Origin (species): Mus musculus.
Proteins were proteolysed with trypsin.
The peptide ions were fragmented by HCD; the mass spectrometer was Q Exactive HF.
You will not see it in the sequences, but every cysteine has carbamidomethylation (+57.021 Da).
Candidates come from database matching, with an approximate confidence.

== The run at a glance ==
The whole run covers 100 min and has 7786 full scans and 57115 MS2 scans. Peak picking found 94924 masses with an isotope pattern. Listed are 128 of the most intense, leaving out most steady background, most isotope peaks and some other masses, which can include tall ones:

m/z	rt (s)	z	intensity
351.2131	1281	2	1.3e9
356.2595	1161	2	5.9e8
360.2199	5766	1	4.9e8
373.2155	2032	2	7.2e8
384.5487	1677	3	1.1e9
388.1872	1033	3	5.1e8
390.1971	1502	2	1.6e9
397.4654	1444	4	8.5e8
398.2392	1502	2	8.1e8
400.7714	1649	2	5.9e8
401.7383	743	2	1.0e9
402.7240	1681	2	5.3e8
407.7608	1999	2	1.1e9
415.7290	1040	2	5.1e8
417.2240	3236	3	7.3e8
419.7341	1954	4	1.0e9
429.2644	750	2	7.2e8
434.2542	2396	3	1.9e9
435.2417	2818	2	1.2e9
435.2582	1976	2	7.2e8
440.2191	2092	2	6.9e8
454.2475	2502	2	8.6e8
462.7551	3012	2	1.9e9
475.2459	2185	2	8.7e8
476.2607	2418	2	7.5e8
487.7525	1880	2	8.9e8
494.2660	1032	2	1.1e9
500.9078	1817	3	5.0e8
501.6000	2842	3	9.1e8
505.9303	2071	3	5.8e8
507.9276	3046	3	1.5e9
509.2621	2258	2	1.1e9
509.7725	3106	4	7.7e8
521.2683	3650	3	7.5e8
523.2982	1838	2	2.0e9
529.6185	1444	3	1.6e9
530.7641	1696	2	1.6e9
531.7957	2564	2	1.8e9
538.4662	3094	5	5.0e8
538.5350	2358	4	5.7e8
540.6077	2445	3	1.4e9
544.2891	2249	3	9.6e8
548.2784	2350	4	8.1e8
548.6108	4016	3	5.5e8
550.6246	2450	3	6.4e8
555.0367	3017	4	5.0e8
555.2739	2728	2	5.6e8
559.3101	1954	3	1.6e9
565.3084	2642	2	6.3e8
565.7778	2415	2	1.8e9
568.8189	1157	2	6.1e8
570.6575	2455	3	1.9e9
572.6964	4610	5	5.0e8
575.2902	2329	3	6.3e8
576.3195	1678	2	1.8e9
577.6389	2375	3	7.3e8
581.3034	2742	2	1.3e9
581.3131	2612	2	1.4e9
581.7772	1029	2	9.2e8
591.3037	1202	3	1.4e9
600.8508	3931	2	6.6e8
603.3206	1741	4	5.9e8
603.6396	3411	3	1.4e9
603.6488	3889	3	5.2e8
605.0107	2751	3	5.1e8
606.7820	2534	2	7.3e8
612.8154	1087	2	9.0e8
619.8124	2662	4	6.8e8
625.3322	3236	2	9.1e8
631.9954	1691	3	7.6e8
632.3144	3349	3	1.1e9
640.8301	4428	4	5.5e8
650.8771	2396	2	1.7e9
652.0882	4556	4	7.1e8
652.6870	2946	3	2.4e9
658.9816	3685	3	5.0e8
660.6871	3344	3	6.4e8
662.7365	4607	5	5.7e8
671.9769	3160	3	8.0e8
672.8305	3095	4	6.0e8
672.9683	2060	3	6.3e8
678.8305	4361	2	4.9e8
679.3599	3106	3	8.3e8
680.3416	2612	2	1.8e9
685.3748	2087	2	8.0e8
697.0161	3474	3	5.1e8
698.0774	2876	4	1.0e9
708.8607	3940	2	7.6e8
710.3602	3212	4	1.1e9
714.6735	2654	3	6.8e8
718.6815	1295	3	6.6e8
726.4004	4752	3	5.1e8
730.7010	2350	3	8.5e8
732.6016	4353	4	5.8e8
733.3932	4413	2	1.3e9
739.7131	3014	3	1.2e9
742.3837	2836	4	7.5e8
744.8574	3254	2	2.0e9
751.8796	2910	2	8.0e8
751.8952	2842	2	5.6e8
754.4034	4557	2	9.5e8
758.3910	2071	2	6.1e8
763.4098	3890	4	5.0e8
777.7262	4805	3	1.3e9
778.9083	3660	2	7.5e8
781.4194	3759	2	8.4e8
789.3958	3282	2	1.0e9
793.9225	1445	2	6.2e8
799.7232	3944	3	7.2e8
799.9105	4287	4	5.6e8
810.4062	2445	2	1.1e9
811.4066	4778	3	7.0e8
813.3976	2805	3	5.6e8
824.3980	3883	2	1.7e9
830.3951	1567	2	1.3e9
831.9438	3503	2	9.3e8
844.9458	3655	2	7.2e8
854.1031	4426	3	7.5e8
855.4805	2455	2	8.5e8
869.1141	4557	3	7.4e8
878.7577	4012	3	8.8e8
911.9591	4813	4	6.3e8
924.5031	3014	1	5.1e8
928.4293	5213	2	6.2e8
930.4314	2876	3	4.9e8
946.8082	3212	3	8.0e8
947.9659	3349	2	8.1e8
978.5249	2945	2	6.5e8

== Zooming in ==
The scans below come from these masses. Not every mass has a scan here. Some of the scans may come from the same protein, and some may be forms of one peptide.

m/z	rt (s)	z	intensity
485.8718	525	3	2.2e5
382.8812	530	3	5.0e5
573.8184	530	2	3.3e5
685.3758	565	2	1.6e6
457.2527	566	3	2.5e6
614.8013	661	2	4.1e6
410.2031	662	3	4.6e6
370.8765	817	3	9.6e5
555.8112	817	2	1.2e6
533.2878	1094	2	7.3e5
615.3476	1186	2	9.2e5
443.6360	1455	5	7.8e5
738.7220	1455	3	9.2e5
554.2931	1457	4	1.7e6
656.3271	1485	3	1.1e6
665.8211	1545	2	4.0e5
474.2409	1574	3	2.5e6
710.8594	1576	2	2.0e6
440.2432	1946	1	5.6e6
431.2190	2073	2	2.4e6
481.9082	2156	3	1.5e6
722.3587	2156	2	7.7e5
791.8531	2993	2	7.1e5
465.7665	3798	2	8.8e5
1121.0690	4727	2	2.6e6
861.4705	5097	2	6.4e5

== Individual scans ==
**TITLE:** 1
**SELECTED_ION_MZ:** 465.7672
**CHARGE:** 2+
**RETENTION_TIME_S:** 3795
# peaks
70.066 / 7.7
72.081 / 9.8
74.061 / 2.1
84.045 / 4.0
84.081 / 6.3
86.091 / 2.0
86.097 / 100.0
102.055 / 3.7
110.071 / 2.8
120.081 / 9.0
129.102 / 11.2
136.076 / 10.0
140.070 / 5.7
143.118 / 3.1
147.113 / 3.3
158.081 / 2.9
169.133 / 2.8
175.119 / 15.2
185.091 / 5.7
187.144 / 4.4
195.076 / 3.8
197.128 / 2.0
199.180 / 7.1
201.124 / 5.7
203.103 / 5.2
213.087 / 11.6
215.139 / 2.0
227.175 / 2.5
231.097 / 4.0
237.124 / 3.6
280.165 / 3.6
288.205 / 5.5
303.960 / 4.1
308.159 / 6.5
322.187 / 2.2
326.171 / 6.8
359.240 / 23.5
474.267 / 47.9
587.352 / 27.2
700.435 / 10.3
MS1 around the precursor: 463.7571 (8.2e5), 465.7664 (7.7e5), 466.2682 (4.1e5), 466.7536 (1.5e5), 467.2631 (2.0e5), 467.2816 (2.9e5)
Candidates:
1. ETLLDAIR (99%)
Peaks accounted for:
74.06 imm T
84.05 imm E-H2O
86.10 imm L/I
102.06 a1
175.12 y1
187.14 int TL-CO
197.13 int TL-H2O
199.18 int LL-CO
203.10 a2
213.09 b2-H2O
215.14 int TL
227.18 int LL
231.10 b2
288.21 y2
326.17 b3-H2O
359.24 y3
474.27 y4
587.35 y5
700.44 y6

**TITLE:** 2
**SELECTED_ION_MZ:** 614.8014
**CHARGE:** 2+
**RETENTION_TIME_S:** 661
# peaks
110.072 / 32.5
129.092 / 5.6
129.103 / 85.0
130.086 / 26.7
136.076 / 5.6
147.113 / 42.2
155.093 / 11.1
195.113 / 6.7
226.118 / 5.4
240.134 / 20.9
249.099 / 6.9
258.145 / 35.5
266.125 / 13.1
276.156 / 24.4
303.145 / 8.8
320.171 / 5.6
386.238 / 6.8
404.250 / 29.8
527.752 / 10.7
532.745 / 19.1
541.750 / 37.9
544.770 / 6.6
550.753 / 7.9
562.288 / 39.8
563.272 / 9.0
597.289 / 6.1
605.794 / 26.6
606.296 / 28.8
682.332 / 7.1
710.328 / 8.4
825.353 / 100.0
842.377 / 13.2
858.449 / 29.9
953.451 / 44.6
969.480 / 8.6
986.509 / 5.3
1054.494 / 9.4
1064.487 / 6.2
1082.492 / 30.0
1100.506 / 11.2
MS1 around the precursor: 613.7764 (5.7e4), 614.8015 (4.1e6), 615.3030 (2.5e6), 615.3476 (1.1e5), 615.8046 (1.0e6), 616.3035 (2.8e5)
Candidates:
1. YRENFDKEK (99%)
Peaks accounted for:
129.10 y1-H2O
130.09 y1-NH3
136.08 imm Y
147.11 y1
258.15 y2-H2O
276.16 y2
303.15 b2-NH3
320.17 b2
386.24 y3-H2O
404.25 y3
532.75 b8-H2O++
541.75 b8++
605.79 prec-H2O++
606.30 prec-H2O++ M+1
682.33 a5
710.33 b5
825.35 b6
953.45 b7
1054.49 a8
1064.49 b8-H2O
1082.49 b8

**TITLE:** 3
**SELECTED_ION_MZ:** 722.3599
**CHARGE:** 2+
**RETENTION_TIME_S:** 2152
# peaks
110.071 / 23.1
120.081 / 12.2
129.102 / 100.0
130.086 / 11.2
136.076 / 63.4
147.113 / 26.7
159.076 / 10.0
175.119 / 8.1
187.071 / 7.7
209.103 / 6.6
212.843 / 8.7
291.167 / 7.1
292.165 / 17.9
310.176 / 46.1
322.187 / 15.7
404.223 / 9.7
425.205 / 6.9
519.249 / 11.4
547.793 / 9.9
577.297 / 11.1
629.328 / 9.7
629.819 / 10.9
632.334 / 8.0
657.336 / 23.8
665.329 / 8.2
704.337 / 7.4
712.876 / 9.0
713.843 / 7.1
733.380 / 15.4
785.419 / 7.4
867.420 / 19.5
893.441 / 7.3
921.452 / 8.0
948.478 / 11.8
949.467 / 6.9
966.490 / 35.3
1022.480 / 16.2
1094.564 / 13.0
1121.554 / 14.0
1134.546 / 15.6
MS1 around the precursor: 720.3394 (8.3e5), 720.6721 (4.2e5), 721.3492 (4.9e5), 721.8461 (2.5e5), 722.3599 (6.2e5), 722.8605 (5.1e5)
Candidates:
1. DAYKVNTNLDYK (99%)
Peaks accounted for:
129.10 y1-H2O
130.09 y1-NH3
136.08 imm Y
147.11 y1
159.08 a2
187.07 b2
292.17 y2-H2O
310.18 y2
425.21 y3
547.79 y9++
577.30 b5
629.33 y10++
713.84 prec-NH3++
867.42 y7
948.48 y8-H2O
949.47 y8-NH3
966.49 y8
1134.55 b10

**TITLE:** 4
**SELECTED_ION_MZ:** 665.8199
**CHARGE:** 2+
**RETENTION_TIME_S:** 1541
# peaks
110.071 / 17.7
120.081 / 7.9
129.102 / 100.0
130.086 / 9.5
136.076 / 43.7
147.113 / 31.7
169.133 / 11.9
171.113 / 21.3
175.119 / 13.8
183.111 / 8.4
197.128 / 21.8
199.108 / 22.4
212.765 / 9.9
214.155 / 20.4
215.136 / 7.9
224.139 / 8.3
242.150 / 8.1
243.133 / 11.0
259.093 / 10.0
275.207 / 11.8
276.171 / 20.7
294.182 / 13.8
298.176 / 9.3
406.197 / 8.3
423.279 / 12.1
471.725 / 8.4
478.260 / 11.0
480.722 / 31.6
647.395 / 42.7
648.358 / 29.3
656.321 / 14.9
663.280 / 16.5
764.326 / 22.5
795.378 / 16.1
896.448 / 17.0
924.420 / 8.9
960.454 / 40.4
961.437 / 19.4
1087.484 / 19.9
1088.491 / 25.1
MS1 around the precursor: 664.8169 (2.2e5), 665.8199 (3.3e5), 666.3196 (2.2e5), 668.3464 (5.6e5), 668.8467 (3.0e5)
Candidates:
1. ATPTPVTPDM[+15.9949]ER (90%)
Peaks accounted for:
175.12 y1
242.15 a3
471.73 y8-H2O++
480.72 y8++
663.28 y5
764.33 y6
896.45 y8-CH4SO
960.45 y8

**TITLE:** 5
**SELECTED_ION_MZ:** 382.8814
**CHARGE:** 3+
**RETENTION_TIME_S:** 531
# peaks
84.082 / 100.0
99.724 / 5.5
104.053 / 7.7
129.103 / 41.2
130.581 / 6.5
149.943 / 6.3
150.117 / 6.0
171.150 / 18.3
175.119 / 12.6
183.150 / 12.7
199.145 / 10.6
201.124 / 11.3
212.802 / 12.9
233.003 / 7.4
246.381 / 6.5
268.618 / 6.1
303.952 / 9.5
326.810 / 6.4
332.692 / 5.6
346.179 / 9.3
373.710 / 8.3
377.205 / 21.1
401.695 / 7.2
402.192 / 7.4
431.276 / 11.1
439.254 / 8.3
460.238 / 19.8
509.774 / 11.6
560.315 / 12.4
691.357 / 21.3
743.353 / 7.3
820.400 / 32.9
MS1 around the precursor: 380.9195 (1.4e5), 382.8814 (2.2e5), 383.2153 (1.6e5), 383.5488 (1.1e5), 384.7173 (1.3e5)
Candidates:
1. KVVEMEQKR (99%)
Peaks accounted for:
84.08 imm K-NH3
104.05 imm M
175.12 y1
346.18 y5++
377.21 prec-NH3+++
401.70 y6-H2O++
402.19 y6-NH3++
431.28 y3
439.25 b4-NH3
460.24 y7++
509.77 y8++
560.32 y4
691.36 y5
820.40 y6

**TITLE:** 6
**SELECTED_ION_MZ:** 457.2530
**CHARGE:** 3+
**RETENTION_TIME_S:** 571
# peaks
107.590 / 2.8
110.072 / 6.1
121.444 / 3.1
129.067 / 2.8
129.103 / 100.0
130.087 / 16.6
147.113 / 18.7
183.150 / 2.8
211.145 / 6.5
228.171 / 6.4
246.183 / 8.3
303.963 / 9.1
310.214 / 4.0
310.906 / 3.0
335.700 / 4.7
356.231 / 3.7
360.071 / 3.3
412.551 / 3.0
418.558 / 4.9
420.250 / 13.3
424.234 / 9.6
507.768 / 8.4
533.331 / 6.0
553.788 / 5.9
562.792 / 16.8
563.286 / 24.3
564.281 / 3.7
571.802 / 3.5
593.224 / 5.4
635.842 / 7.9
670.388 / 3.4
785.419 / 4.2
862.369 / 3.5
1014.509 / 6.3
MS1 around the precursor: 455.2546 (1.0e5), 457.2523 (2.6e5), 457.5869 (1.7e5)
Candidates:
1. VKQTQDHISSVK (99%)
Peaks accounted for:
110.07 imm H
129.10 y1-H2O
130.09 y1-NH3
147.11 y1
211.15 b2-NH3
228.17 b2
246.18 y2
335.70 y6++
356.23 b3
420.25 y4
424.23 y11+++
507.77 y9++
533.33 y5
553.79 b10-H2O++
562.79 b10++
563.29 y10-NH3++
571.80 y10++
635.84 y11++
670.39 y6
785.42 y7

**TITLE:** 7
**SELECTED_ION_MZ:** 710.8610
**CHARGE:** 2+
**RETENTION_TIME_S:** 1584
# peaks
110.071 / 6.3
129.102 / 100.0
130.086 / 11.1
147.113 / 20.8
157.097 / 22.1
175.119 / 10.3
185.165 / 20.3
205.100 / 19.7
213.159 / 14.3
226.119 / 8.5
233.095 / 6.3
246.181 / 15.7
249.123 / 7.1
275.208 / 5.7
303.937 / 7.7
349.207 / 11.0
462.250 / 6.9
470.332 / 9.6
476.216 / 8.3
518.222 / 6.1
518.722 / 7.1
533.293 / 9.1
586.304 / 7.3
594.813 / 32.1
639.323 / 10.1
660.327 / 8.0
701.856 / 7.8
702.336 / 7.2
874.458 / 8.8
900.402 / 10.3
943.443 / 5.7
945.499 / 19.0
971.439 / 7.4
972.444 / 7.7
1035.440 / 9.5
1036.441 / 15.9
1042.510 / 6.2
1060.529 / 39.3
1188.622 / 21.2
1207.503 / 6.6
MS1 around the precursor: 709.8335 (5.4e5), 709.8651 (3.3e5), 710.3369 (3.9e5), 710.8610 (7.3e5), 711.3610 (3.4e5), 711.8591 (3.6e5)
Candidates:
1. TMKDANNLASEVK (99%)
Peaks accounted for:
129.10 y1-H2O
130.09 y1-NH3
147.11 y1
205.10 a2
233.10 b2
246.18 y2
462.25 y4
476.22 b4
533.29 y5
586.30 y11-NH3++
594.81 y11++
660.33 y12++
701.86 prec-H2O++
702.34 prec-NH3++
874.46 y8
945.50 y9
1042.51 y10-H2O
1060.53 y10
1188.62 y11

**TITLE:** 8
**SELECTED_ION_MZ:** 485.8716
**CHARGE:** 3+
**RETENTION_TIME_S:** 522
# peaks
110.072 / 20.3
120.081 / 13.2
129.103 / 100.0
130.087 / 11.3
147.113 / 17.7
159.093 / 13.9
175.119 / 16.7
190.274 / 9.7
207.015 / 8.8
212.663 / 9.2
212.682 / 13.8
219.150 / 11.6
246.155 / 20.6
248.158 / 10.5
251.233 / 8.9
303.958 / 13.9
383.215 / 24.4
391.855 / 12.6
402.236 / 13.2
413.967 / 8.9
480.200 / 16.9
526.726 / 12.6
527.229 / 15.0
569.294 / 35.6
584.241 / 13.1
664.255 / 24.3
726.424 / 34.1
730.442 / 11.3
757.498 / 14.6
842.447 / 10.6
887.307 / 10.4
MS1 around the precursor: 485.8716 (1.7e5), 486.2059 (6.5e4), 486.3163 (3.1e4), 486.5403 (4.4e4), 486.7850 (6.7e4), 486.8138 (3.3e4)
Candidates:
1. KCDGCEHWHAR (99%)
Peaks accounted for:
110.07 imm H
159.09 imm W
175.12 y1
246.16 y2
383.22 y3
480.20 prec-NH3+++
526.73 y8++
527.23 y8++ M+1
569.29 y4
584.24 y9++
664.26 y10++
887.31 b7

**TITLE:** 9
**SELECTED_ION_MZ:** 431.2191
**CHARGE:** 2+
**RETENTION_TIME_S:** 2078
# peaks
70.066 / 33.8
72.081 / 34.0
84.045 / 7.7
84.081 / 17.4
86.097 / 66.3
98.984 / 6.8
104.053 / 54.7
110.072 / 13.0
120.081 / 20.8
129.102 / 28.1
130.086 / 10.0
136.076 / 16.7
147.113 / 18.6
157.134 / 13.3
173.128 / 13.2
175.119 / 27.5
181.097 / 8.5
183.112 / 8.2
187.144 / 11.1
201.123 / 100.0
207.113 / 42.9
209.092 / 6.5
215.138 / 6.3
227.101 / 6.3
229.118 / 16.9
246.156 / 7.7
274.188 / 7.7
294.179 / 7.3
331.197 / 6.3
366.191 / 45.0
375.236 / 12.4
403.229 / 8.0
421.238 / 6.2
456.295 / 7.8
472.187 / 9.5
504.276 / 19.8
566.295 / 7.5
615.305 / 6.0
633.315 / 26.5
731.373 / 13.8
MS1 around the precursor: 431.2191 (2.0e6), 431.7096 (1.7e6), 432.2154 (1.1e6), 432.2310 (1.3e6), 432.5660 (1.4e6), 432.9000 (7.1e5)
Candidates:
1. DLEESIR (95%)
Peaks accounted for:
84.05 imm E-H2O
86.10 imm L/I
175.12 y1
201.12 a2
229.12 b2
375.24 y3
504.28 y4
615.31 y5-H2O
633.32 y5

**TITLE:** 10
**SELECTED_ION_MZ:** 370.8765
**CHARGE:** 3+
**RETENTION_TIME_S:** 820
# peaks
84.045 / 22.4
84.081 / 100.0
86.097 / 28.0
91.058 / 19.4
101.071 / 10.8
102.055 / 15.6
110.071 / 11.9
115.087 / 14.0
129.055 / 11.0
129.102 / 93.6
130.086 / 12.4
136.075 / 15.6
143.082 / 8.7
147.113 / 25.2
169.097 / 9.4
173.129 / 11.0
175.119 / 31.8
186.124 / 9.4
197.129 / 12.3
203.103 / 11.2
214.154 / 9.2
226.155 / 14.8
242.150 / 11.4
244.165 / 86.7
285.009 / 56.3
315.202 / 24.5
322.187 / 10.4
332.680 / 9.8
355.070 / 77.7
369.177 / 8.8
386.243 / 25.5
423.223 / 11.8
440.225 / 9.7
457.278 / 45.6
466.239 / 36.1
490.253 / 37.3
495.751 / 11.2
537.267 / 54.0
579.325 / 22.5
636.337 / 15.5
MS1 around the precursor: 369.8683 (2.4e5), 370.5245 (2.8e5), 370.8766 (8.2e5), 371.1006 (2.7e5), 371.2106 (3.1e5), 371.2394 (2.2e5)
Candidates:
1. EEKPAVAAAPK (99%)
Peaks accounted for:
84.05 imm E-H2O
84.08 imm K-NH3
102.06 a1
129.10 y1-H2O
130.09 y1-NH3
147.11 y1
226.16 y2-H2O
242.15 y8+++
244.17 y2
315.20 y3
369.18 b3-H2O
386.24 y4
457.28 y5
537.27 b5-H2O
636.34 b6-H2O

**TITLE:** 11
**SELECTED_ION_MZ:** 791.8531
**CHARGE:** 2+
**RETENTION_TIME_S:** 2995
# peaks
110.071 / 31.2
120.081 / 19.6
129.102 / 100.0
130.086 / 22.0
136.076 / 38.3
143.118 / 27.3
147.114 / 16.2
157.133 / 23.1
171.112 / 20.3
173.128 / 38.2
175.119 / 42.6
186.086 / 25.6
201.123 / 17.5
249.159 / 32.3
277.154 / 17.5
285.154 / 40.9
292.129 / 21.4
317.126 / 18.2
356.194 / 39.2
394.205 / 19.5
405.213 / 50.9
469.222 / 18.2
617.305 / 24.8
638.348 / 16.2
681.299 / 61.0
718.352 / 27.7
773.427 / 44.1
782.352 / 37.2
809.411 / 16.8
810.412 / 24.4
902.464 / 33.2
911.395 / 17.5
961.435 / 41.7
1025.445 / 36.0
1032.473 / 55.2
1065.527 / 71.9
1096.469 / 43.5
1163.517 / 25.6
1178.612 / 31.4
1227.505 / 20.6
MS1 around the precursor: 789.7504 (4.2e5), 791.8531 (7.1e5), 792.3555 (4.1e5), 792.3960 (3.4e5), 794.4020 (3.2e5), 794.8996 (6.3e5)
Candidates:
1. GLNAMANETPDFM[+15.9949]R (99%)
Peaks accounted for:
120.08 imm F
143.12 a2
171.11 b2
175.12 y1
285.15 b3
317.13 int NAM
356.19 b4
469.22 y3
617.31 y5-CH4SO
681.30 y5
718.35 y6-CH4SO
782.35 y6
911.40 y7
961.44 y8-CH4SO
1025.45 y8
1032.47 y9-CH4SO
1096.47 y9
1163.52 y10-CH4SO
1227.51 y10
Probable second peptide in the scan: IYQIYEGTAQIQR (2+, m/z 791.91): b2 277.15, b3 405.21, y7 773.43, y8 902.46, y9 1065.53, y10 1178.61

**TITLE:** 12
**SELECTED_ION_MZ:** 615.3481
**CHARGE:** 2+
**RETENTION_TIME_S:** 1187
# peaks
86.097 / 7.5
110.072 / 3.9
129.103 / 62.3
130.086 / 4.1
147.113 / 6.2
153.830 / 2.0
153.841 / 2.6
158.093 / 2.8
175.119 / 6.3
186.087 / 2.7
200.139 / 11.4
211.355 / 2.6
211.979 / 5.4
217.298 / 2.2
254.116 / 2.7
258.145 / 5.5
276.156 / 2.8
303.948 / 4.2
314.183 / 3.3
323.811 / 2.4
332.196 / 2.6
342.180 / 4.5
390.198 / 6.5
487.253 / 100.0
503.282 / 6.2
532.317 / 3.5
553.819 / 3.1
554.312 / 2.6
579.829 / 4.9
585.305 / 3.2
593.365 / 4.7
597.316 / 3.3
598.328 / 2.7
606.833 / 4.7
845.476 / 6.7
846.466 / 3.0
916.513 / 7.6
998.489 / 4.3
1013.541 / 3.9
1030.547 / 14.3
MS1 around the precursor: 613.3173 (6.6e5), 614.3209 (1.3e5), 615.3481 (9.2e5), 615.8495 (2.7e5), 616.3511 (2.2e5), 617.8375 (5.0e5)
Candidates:
1. AKNATQILNEK (99%)
Peaks accounted for:
86.10 imm L/I
129.10 y1-H2O
130.09 y1-NH3
147.11 y1
200.14 b2
258.15 y2-H2O
276.16 y2
314.18 b3
390.20 y3
503.28 y4
579.83 y10++
606.83 prec-NH3++
845.48 y7
916.51 y8
1013.54 y9-NH3
1030.55 y9

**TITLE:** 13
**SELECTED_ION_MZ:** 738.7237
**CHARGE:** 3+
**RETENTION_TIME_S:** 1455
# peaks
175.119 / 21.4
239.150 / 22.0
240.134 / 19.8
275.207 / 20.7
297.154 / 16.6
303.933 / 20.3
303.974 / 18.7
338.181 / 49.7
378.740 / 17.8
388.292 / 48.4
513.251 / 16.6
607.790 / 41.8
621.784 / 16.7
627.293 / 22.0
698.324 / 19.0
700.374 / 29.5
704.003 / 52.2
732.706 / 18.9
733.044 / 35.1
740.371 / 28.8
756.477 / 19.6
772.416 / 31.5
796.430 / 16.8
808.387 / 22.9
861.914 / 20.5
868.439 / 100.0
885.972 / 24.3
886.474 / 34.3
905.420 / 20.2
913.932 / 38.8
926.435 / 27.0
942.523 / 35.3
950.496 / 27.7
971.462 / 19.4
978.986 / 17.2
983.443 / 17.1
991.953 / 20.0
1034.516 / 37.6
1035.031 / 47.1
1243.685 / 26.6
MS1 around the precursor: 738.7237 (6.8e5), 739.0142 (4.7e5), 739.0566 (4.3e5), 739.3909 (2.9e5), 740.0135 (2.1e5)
Candidates:
1. DAKENLHYTTVADRPDIKK (99%)
Peaks accounted for:
275.21 y2
297.15 b3-H2O
378.74 y6++
388.29 y3
700.37 y18+++
732.71 prec-H2O+++
733.04 prec-NH3+++
756.48 y6
772.42 y13++
808.39 b7
885.97 y15++
886.47 y15++ M+1
905.42 b16-NH3++
913.93 b16++
942.52 y8
950.50 y16++
971.46 b8
1034.52 b18++
1243.69 y11

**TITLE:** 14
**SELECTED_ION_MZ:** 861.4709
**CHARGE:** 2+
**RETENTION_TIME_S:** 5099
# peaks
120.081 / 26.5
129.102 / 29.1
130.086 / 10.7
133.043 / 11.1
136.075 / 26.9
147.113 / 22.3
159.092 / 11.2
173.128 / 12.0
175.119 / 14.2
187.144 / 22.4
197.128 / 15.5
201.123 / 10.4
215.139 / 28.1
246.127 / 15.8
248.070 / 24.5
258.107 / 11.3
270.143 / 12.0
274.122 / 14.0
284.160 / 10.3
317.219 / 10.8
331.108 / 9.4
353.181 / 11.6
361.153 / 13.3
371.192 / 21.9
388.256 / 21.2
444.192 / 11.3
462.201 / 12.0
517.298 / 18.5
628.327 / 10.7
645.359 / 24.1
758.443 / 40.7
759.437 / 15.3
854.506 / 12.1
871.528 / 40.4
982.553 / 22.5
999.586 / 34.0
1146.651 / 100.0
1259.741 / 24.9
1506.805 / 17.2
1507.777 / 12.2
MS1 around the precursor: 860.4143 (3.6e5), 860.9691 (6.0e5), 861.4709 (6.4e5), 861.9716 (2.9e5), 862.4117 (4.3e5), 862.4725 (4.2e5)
Candidates:
1. ITSCIFQLLQEAGIK selected as M+1 (90%)
Peaks accounted for:
120.08 imm F
129.10 y1-H2O
130.09 y1-NH3
133.04 imm C(cam)
147.11 y1
187.14 a2
197.13 b2-H2O
215.14 b2
246.13 int CI-CO
248.07 int SC
258.11 int QE
274.12 int CI
284.16 b3-H2O
317.22 y3
353.18 int LQE-H2O
361.15 int SCI
371.19 int LQE
388.26 y4
444.19 b4-H2O
462.20 b4
517.30 y5
628.33 y6-NH3
645.36 y6
758.44 y7
854.51 y8-NH3
871.53 y8
982.55 y9-NH3
999.59 y9
1146.65 y10
1259.74 y11
1506.81 y13

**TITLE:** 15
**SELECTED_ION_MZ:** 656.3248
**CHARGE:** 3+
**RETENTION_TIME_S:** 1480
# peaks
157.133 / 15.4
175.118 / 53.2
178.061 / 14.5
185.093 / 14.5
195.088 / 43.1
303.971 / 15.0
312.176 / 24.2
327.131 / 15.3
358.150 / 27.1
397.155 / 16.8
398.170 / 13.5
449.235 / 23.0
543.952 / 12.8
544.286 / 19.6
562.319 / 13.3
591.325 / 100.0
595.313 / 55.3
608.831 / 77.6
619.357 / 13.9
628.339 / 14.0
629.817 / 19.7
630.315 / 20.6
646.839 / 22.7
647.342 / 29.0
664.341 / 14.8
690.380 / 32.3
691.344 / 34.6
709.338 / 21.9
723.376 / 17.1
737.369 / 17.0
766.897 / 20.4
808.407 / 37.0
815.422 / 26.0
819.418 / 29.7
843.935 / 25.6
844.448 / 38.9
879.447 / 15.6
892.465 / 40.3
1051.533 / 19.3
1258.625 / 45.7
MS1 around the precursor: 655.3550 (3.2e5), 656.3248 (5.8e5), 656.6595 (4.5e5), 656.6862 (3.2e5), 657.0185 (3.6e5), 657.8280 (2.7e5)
Candidates:
1. GHYHTIPDNLEQLHHR (99%)
Peaks accounted for:
175.12 y1
195.09 b2
312.18 y2
327.13 int PDN
358.15 b3
449.24 y3
562.32 y4
629.82 y10++
630.32 y10++ M+1
690.38 y5
709.34 b6
819.42 y6
1258.63 y10

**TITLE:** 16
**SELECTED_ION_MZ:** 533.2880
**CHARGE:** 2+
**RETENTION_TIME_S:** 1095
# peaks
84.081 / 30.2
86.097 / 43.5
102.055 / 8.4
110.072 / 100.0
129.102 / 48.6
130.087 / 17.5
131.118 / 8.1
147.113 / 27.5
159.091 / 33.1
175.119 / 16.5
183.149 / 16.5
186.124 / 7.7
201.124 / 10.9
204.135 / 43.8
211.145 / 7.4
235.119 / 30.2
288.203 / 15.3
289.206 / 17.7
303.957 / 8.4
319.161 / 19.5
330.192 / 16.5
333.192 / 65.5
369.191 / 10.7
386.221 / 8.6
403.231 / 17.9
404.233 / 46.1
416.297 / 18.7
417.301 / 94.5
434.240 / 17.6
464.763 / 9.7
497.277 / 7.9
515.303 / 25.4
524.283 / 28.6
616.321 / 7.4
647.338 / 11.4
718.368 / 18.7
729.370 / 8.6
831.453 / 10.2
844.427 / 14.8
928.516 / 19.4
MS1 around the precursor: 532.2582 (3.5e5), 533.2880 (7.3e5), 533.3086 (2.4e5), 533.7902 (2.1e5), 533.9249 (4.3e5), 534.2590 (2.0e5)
Candidates:
1. HPITNAIDGK (99%)
Peaks accounted for:
84.08 imm K-NH3
86.10 imm L/I
110.07 imm H
129.10 y1-H2O
130.09 y1-NH3
147.11 y1
183.15 int PI-CO
186.12 y2-H2O
204.14 y2
211.15 int PI
235.12 b2
319.16 y3
330.19 b3-H2O
464.76 y9++
524.28 prec-H2O++
616.32 b6-H2O
718.37 y7
831.45 y8
844.43 b8-H2O
928.52 y9

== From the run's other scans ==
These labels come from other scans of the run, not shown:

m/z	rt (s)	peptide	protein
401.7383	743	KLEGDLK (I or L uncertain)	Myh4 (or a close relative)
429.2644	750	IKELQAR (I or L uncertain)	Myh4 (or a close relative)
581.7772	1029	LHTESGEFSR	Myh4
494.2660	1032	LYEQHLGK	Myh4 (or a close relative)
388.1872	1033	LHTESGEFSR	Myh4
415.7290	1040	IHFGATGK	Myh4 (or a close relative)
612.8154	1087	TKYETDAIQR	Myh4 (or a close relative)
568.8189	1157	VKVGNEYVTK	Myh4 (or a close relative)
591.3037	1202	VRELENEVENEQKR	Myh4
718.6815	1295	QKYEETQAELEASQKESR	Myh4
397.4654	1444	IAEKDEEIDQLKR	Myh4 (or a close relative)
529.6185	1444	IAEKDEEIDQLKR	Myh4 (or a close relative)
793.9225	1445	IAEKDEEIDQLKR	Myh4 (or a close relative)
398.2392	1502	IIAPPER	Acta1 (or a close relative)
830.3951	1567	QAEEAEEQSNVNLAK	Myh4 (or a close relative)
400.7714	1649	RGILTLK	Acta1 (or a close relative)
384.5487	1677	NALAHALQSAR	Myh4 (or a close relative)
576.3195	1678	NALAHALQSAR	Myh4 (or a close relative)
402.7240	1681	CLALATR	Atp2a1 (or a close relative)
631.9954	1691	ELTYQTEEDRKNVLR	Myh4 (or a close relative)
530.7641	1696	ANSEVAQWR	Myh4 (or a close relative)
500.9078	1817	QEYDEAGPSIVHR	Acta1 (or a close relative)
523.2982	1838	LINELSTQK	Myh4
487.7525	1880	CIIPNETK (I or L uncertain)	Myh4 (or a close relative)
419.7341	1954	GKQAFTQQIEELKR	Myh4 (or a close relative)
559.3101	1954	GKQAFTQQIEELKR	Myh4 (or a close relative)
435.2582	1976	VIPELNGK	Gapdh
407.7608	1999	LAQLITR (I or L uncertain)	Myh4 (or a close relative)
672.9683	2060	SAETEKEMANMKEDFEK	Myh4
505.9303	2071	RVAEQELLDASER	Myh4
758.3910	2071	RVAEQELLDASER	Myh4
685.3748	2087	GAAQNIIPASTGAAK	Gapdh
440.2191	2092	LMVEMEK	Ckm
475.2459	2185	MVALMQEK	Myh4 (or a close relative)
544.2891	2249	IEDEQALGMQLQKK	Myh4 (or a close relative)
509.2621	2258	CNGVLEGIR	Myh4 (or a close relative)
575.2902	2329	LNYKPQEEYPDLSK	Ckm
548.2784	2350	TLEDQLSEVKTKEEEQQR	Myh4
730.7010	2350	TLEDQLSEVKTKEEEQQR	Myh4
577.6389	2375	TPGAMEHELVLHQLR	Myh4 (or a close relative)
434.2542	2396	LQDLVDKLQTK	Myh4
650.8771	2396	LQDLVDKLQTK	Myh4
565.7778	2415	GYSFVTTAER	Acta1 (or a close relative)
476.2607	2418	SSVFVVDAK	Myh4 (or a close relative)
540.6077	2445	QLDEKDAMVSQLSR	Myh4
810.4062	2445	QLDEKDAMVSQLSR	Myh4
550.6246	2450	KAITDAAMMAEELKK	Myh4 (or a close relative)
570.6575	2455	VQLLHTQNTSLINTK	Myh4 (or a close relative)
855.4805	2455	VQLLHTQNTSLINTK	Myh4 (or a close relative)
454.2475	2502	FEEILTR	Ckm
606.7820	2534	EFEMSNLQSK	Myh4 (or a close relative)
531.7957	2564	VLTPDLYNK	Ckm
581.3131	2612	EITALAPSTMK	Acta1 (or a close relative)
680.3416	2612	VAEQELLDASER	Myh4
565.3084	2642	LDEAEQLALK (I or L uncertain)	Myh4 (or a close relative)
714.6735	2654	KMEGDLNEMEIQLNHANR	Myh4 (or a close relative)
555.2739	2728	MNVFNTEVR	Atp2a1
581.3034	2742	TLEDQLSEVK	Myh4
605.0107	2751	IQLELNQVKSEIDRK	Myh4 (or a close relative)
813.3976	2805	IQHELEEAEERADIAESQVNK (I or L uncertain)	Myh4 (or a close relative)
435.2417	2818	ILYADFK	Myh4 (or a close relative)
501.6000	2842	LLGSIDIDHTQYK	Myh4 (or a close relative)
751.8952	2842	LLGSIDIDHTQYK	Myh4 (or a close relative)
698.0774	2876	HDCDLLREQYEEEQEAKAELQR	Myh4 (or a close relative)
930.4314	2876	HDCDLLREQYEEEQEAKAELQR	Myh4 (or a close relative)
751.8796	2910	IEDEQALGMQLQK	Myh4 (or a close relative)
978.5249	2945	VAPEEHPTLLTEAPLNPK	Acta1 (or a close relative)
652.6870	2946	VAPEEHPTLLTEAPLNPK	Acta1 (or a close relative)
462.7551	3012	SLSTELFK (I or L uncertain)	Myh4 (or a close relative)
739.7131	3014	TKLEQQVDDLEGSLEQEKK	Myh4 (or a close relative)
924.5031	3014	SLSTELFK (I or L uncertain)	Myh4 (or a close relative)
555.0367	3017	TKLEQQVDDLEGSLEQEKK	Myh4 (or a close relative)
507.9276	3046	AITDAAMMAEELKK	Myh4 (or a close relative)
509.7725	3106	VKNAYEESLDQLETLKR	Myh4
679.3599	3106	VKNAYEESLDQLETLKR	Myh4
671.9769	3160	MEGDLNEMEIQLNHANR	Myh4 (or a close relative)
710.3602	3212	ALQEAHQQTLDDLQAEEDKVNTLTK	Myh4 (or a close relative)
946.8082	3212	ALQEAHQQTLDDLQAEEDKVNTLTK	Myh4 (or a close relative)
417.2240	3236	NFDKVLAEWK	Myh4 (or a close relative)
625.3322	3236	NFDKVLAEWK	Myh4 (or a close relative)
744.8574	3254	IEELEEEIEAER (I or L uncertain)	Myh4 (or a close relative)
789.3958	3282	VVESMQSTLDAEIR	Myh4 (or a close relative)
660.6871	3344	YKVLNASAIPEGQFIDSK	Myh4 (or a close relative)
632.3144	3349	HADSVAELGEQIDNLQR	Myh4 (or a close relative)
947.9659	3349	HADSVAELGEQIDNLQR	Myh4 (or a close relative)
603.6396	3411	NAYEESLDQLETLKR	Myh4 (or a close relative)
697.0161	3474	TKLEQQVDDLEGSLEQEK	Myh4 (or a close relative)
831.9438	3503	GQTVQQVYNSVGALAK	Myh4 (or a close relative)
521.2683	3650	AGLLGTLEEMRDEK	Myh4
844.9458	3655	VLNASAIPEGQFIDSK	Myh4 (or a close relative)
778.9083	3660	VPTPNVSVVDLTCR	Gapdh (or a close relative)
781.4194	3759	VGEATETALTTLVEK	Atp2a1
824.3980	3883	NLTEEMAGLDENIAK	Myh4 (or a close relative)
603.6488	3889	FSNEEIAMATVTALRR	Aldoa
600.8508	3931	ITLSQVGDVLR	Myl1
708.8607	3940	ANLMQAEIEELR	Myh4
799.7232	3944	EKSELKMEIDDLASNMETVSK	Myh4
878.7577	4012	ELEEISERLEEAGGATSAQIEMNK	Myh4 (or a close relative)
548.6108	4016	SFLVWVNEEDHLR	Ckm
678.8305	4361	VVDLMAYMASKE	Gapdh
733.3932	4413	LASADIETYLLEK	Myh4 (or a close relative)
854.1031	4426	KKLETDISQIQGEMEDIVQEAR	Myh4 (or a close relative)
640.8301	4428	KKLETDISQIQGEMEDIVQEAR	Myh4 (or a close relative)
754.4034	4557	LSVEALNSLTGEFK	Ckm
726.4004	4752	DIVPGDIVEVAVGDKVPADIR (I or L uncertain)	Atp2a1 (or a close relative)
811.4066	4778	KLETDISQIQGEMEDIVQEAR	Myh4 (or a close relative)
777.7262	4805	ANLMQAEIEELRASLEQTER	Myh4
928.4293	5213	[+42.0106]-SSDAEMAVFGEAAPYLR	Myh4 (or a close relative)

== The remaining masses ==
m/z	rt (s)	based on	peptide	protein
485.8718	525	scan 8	KCDGCEHWHAR	Lama2
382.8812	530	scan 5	KVVEMEQKR	Neb
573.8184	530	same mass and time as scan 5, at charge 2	KVVEMEQKR	Neb
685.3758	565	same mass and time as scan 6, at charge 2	VKQTQDHISSVK	Neb
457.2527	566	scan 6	VKQTQDHISSVK	Neb
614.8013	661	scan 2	YRENFDKEK	Neb
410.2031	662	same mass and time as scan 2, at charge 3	YRENFDKEK	Neb
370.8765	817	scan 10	EEKPAVAAAPK	Cryab
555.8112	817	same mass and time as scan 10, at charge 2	EEKPAVAAAPK	Cryab
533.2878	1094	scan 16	HPITNAIDGK	Lama2
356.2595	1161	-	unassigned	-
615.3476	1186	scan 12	AKNATQILNEK	Neb
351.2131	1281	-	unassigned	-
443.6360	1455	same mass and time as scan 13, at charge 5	DAKENLHYTTVADRPDIKK	Neb
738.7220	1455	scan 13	DAKENLHYTTVADRPDIKK	Neb
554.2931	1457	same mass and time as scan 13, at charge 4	DAKENLHYTTVADRPDIKK	Neb
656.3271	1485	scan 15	GHYHTIPDNLEQLHHR	Neb
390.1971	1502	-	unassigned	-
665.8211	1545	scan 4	ATPTPVTPDM[+15.9949]ER	Neb
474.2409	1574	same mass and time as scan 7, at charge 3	TMKDANNLASEVK	Neb
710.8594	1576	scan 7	TMKDANNLASEVK	Neb
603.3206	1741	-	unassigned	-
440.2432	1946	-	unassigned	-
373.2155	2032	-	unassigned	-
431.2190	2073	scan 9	DLEESIR	Neb
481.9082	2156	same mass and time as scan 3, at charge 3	DAYKVNTNLDYK	Neb
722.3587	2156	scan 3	DAYKVNTNLDYK	Neb
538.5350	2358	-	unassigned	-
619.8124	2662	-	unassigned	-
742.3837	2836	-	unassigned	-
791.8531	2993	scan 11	GLNAMANETPDFM[+15.9949]R	Neb
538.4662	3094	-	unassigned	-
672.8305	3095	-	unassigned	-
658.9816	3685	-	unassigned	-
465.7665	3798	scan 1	ETLLDAIR	Col14a1
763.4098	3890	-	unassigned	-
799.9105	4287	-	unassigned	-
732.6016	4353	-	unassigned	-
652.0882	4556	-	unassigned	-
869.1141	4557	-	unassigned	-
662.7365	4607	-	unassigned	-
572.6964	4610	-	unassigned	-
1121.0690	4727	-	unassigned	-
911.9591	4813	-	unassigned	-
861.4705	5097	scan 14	ITSCIFQLLQEAGIK selected as M+1	Paics
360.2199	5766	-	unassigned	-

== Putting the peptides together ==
- Scans 2, 3, 4, 5, 6, 7, 9, 11, 12, 13 and 15: 11 peptides of Nebulin (Neb, A0A571BF58). These scans cover residues 6296-6307, 6488-6506, 6554-6562, 6578-6590, 6635-6650, 6736-6742, 6758-6768, 6782-6795, 6932-6943, 7230-7241 and 7331-7339 of its 7523 residues.
- Scans 8 and 16: 2 peptides of Laminin subunit alpha-2 (Lama2, Q60675). These scans cover residues 93-102 and 1552-1562 of its 3118 residues.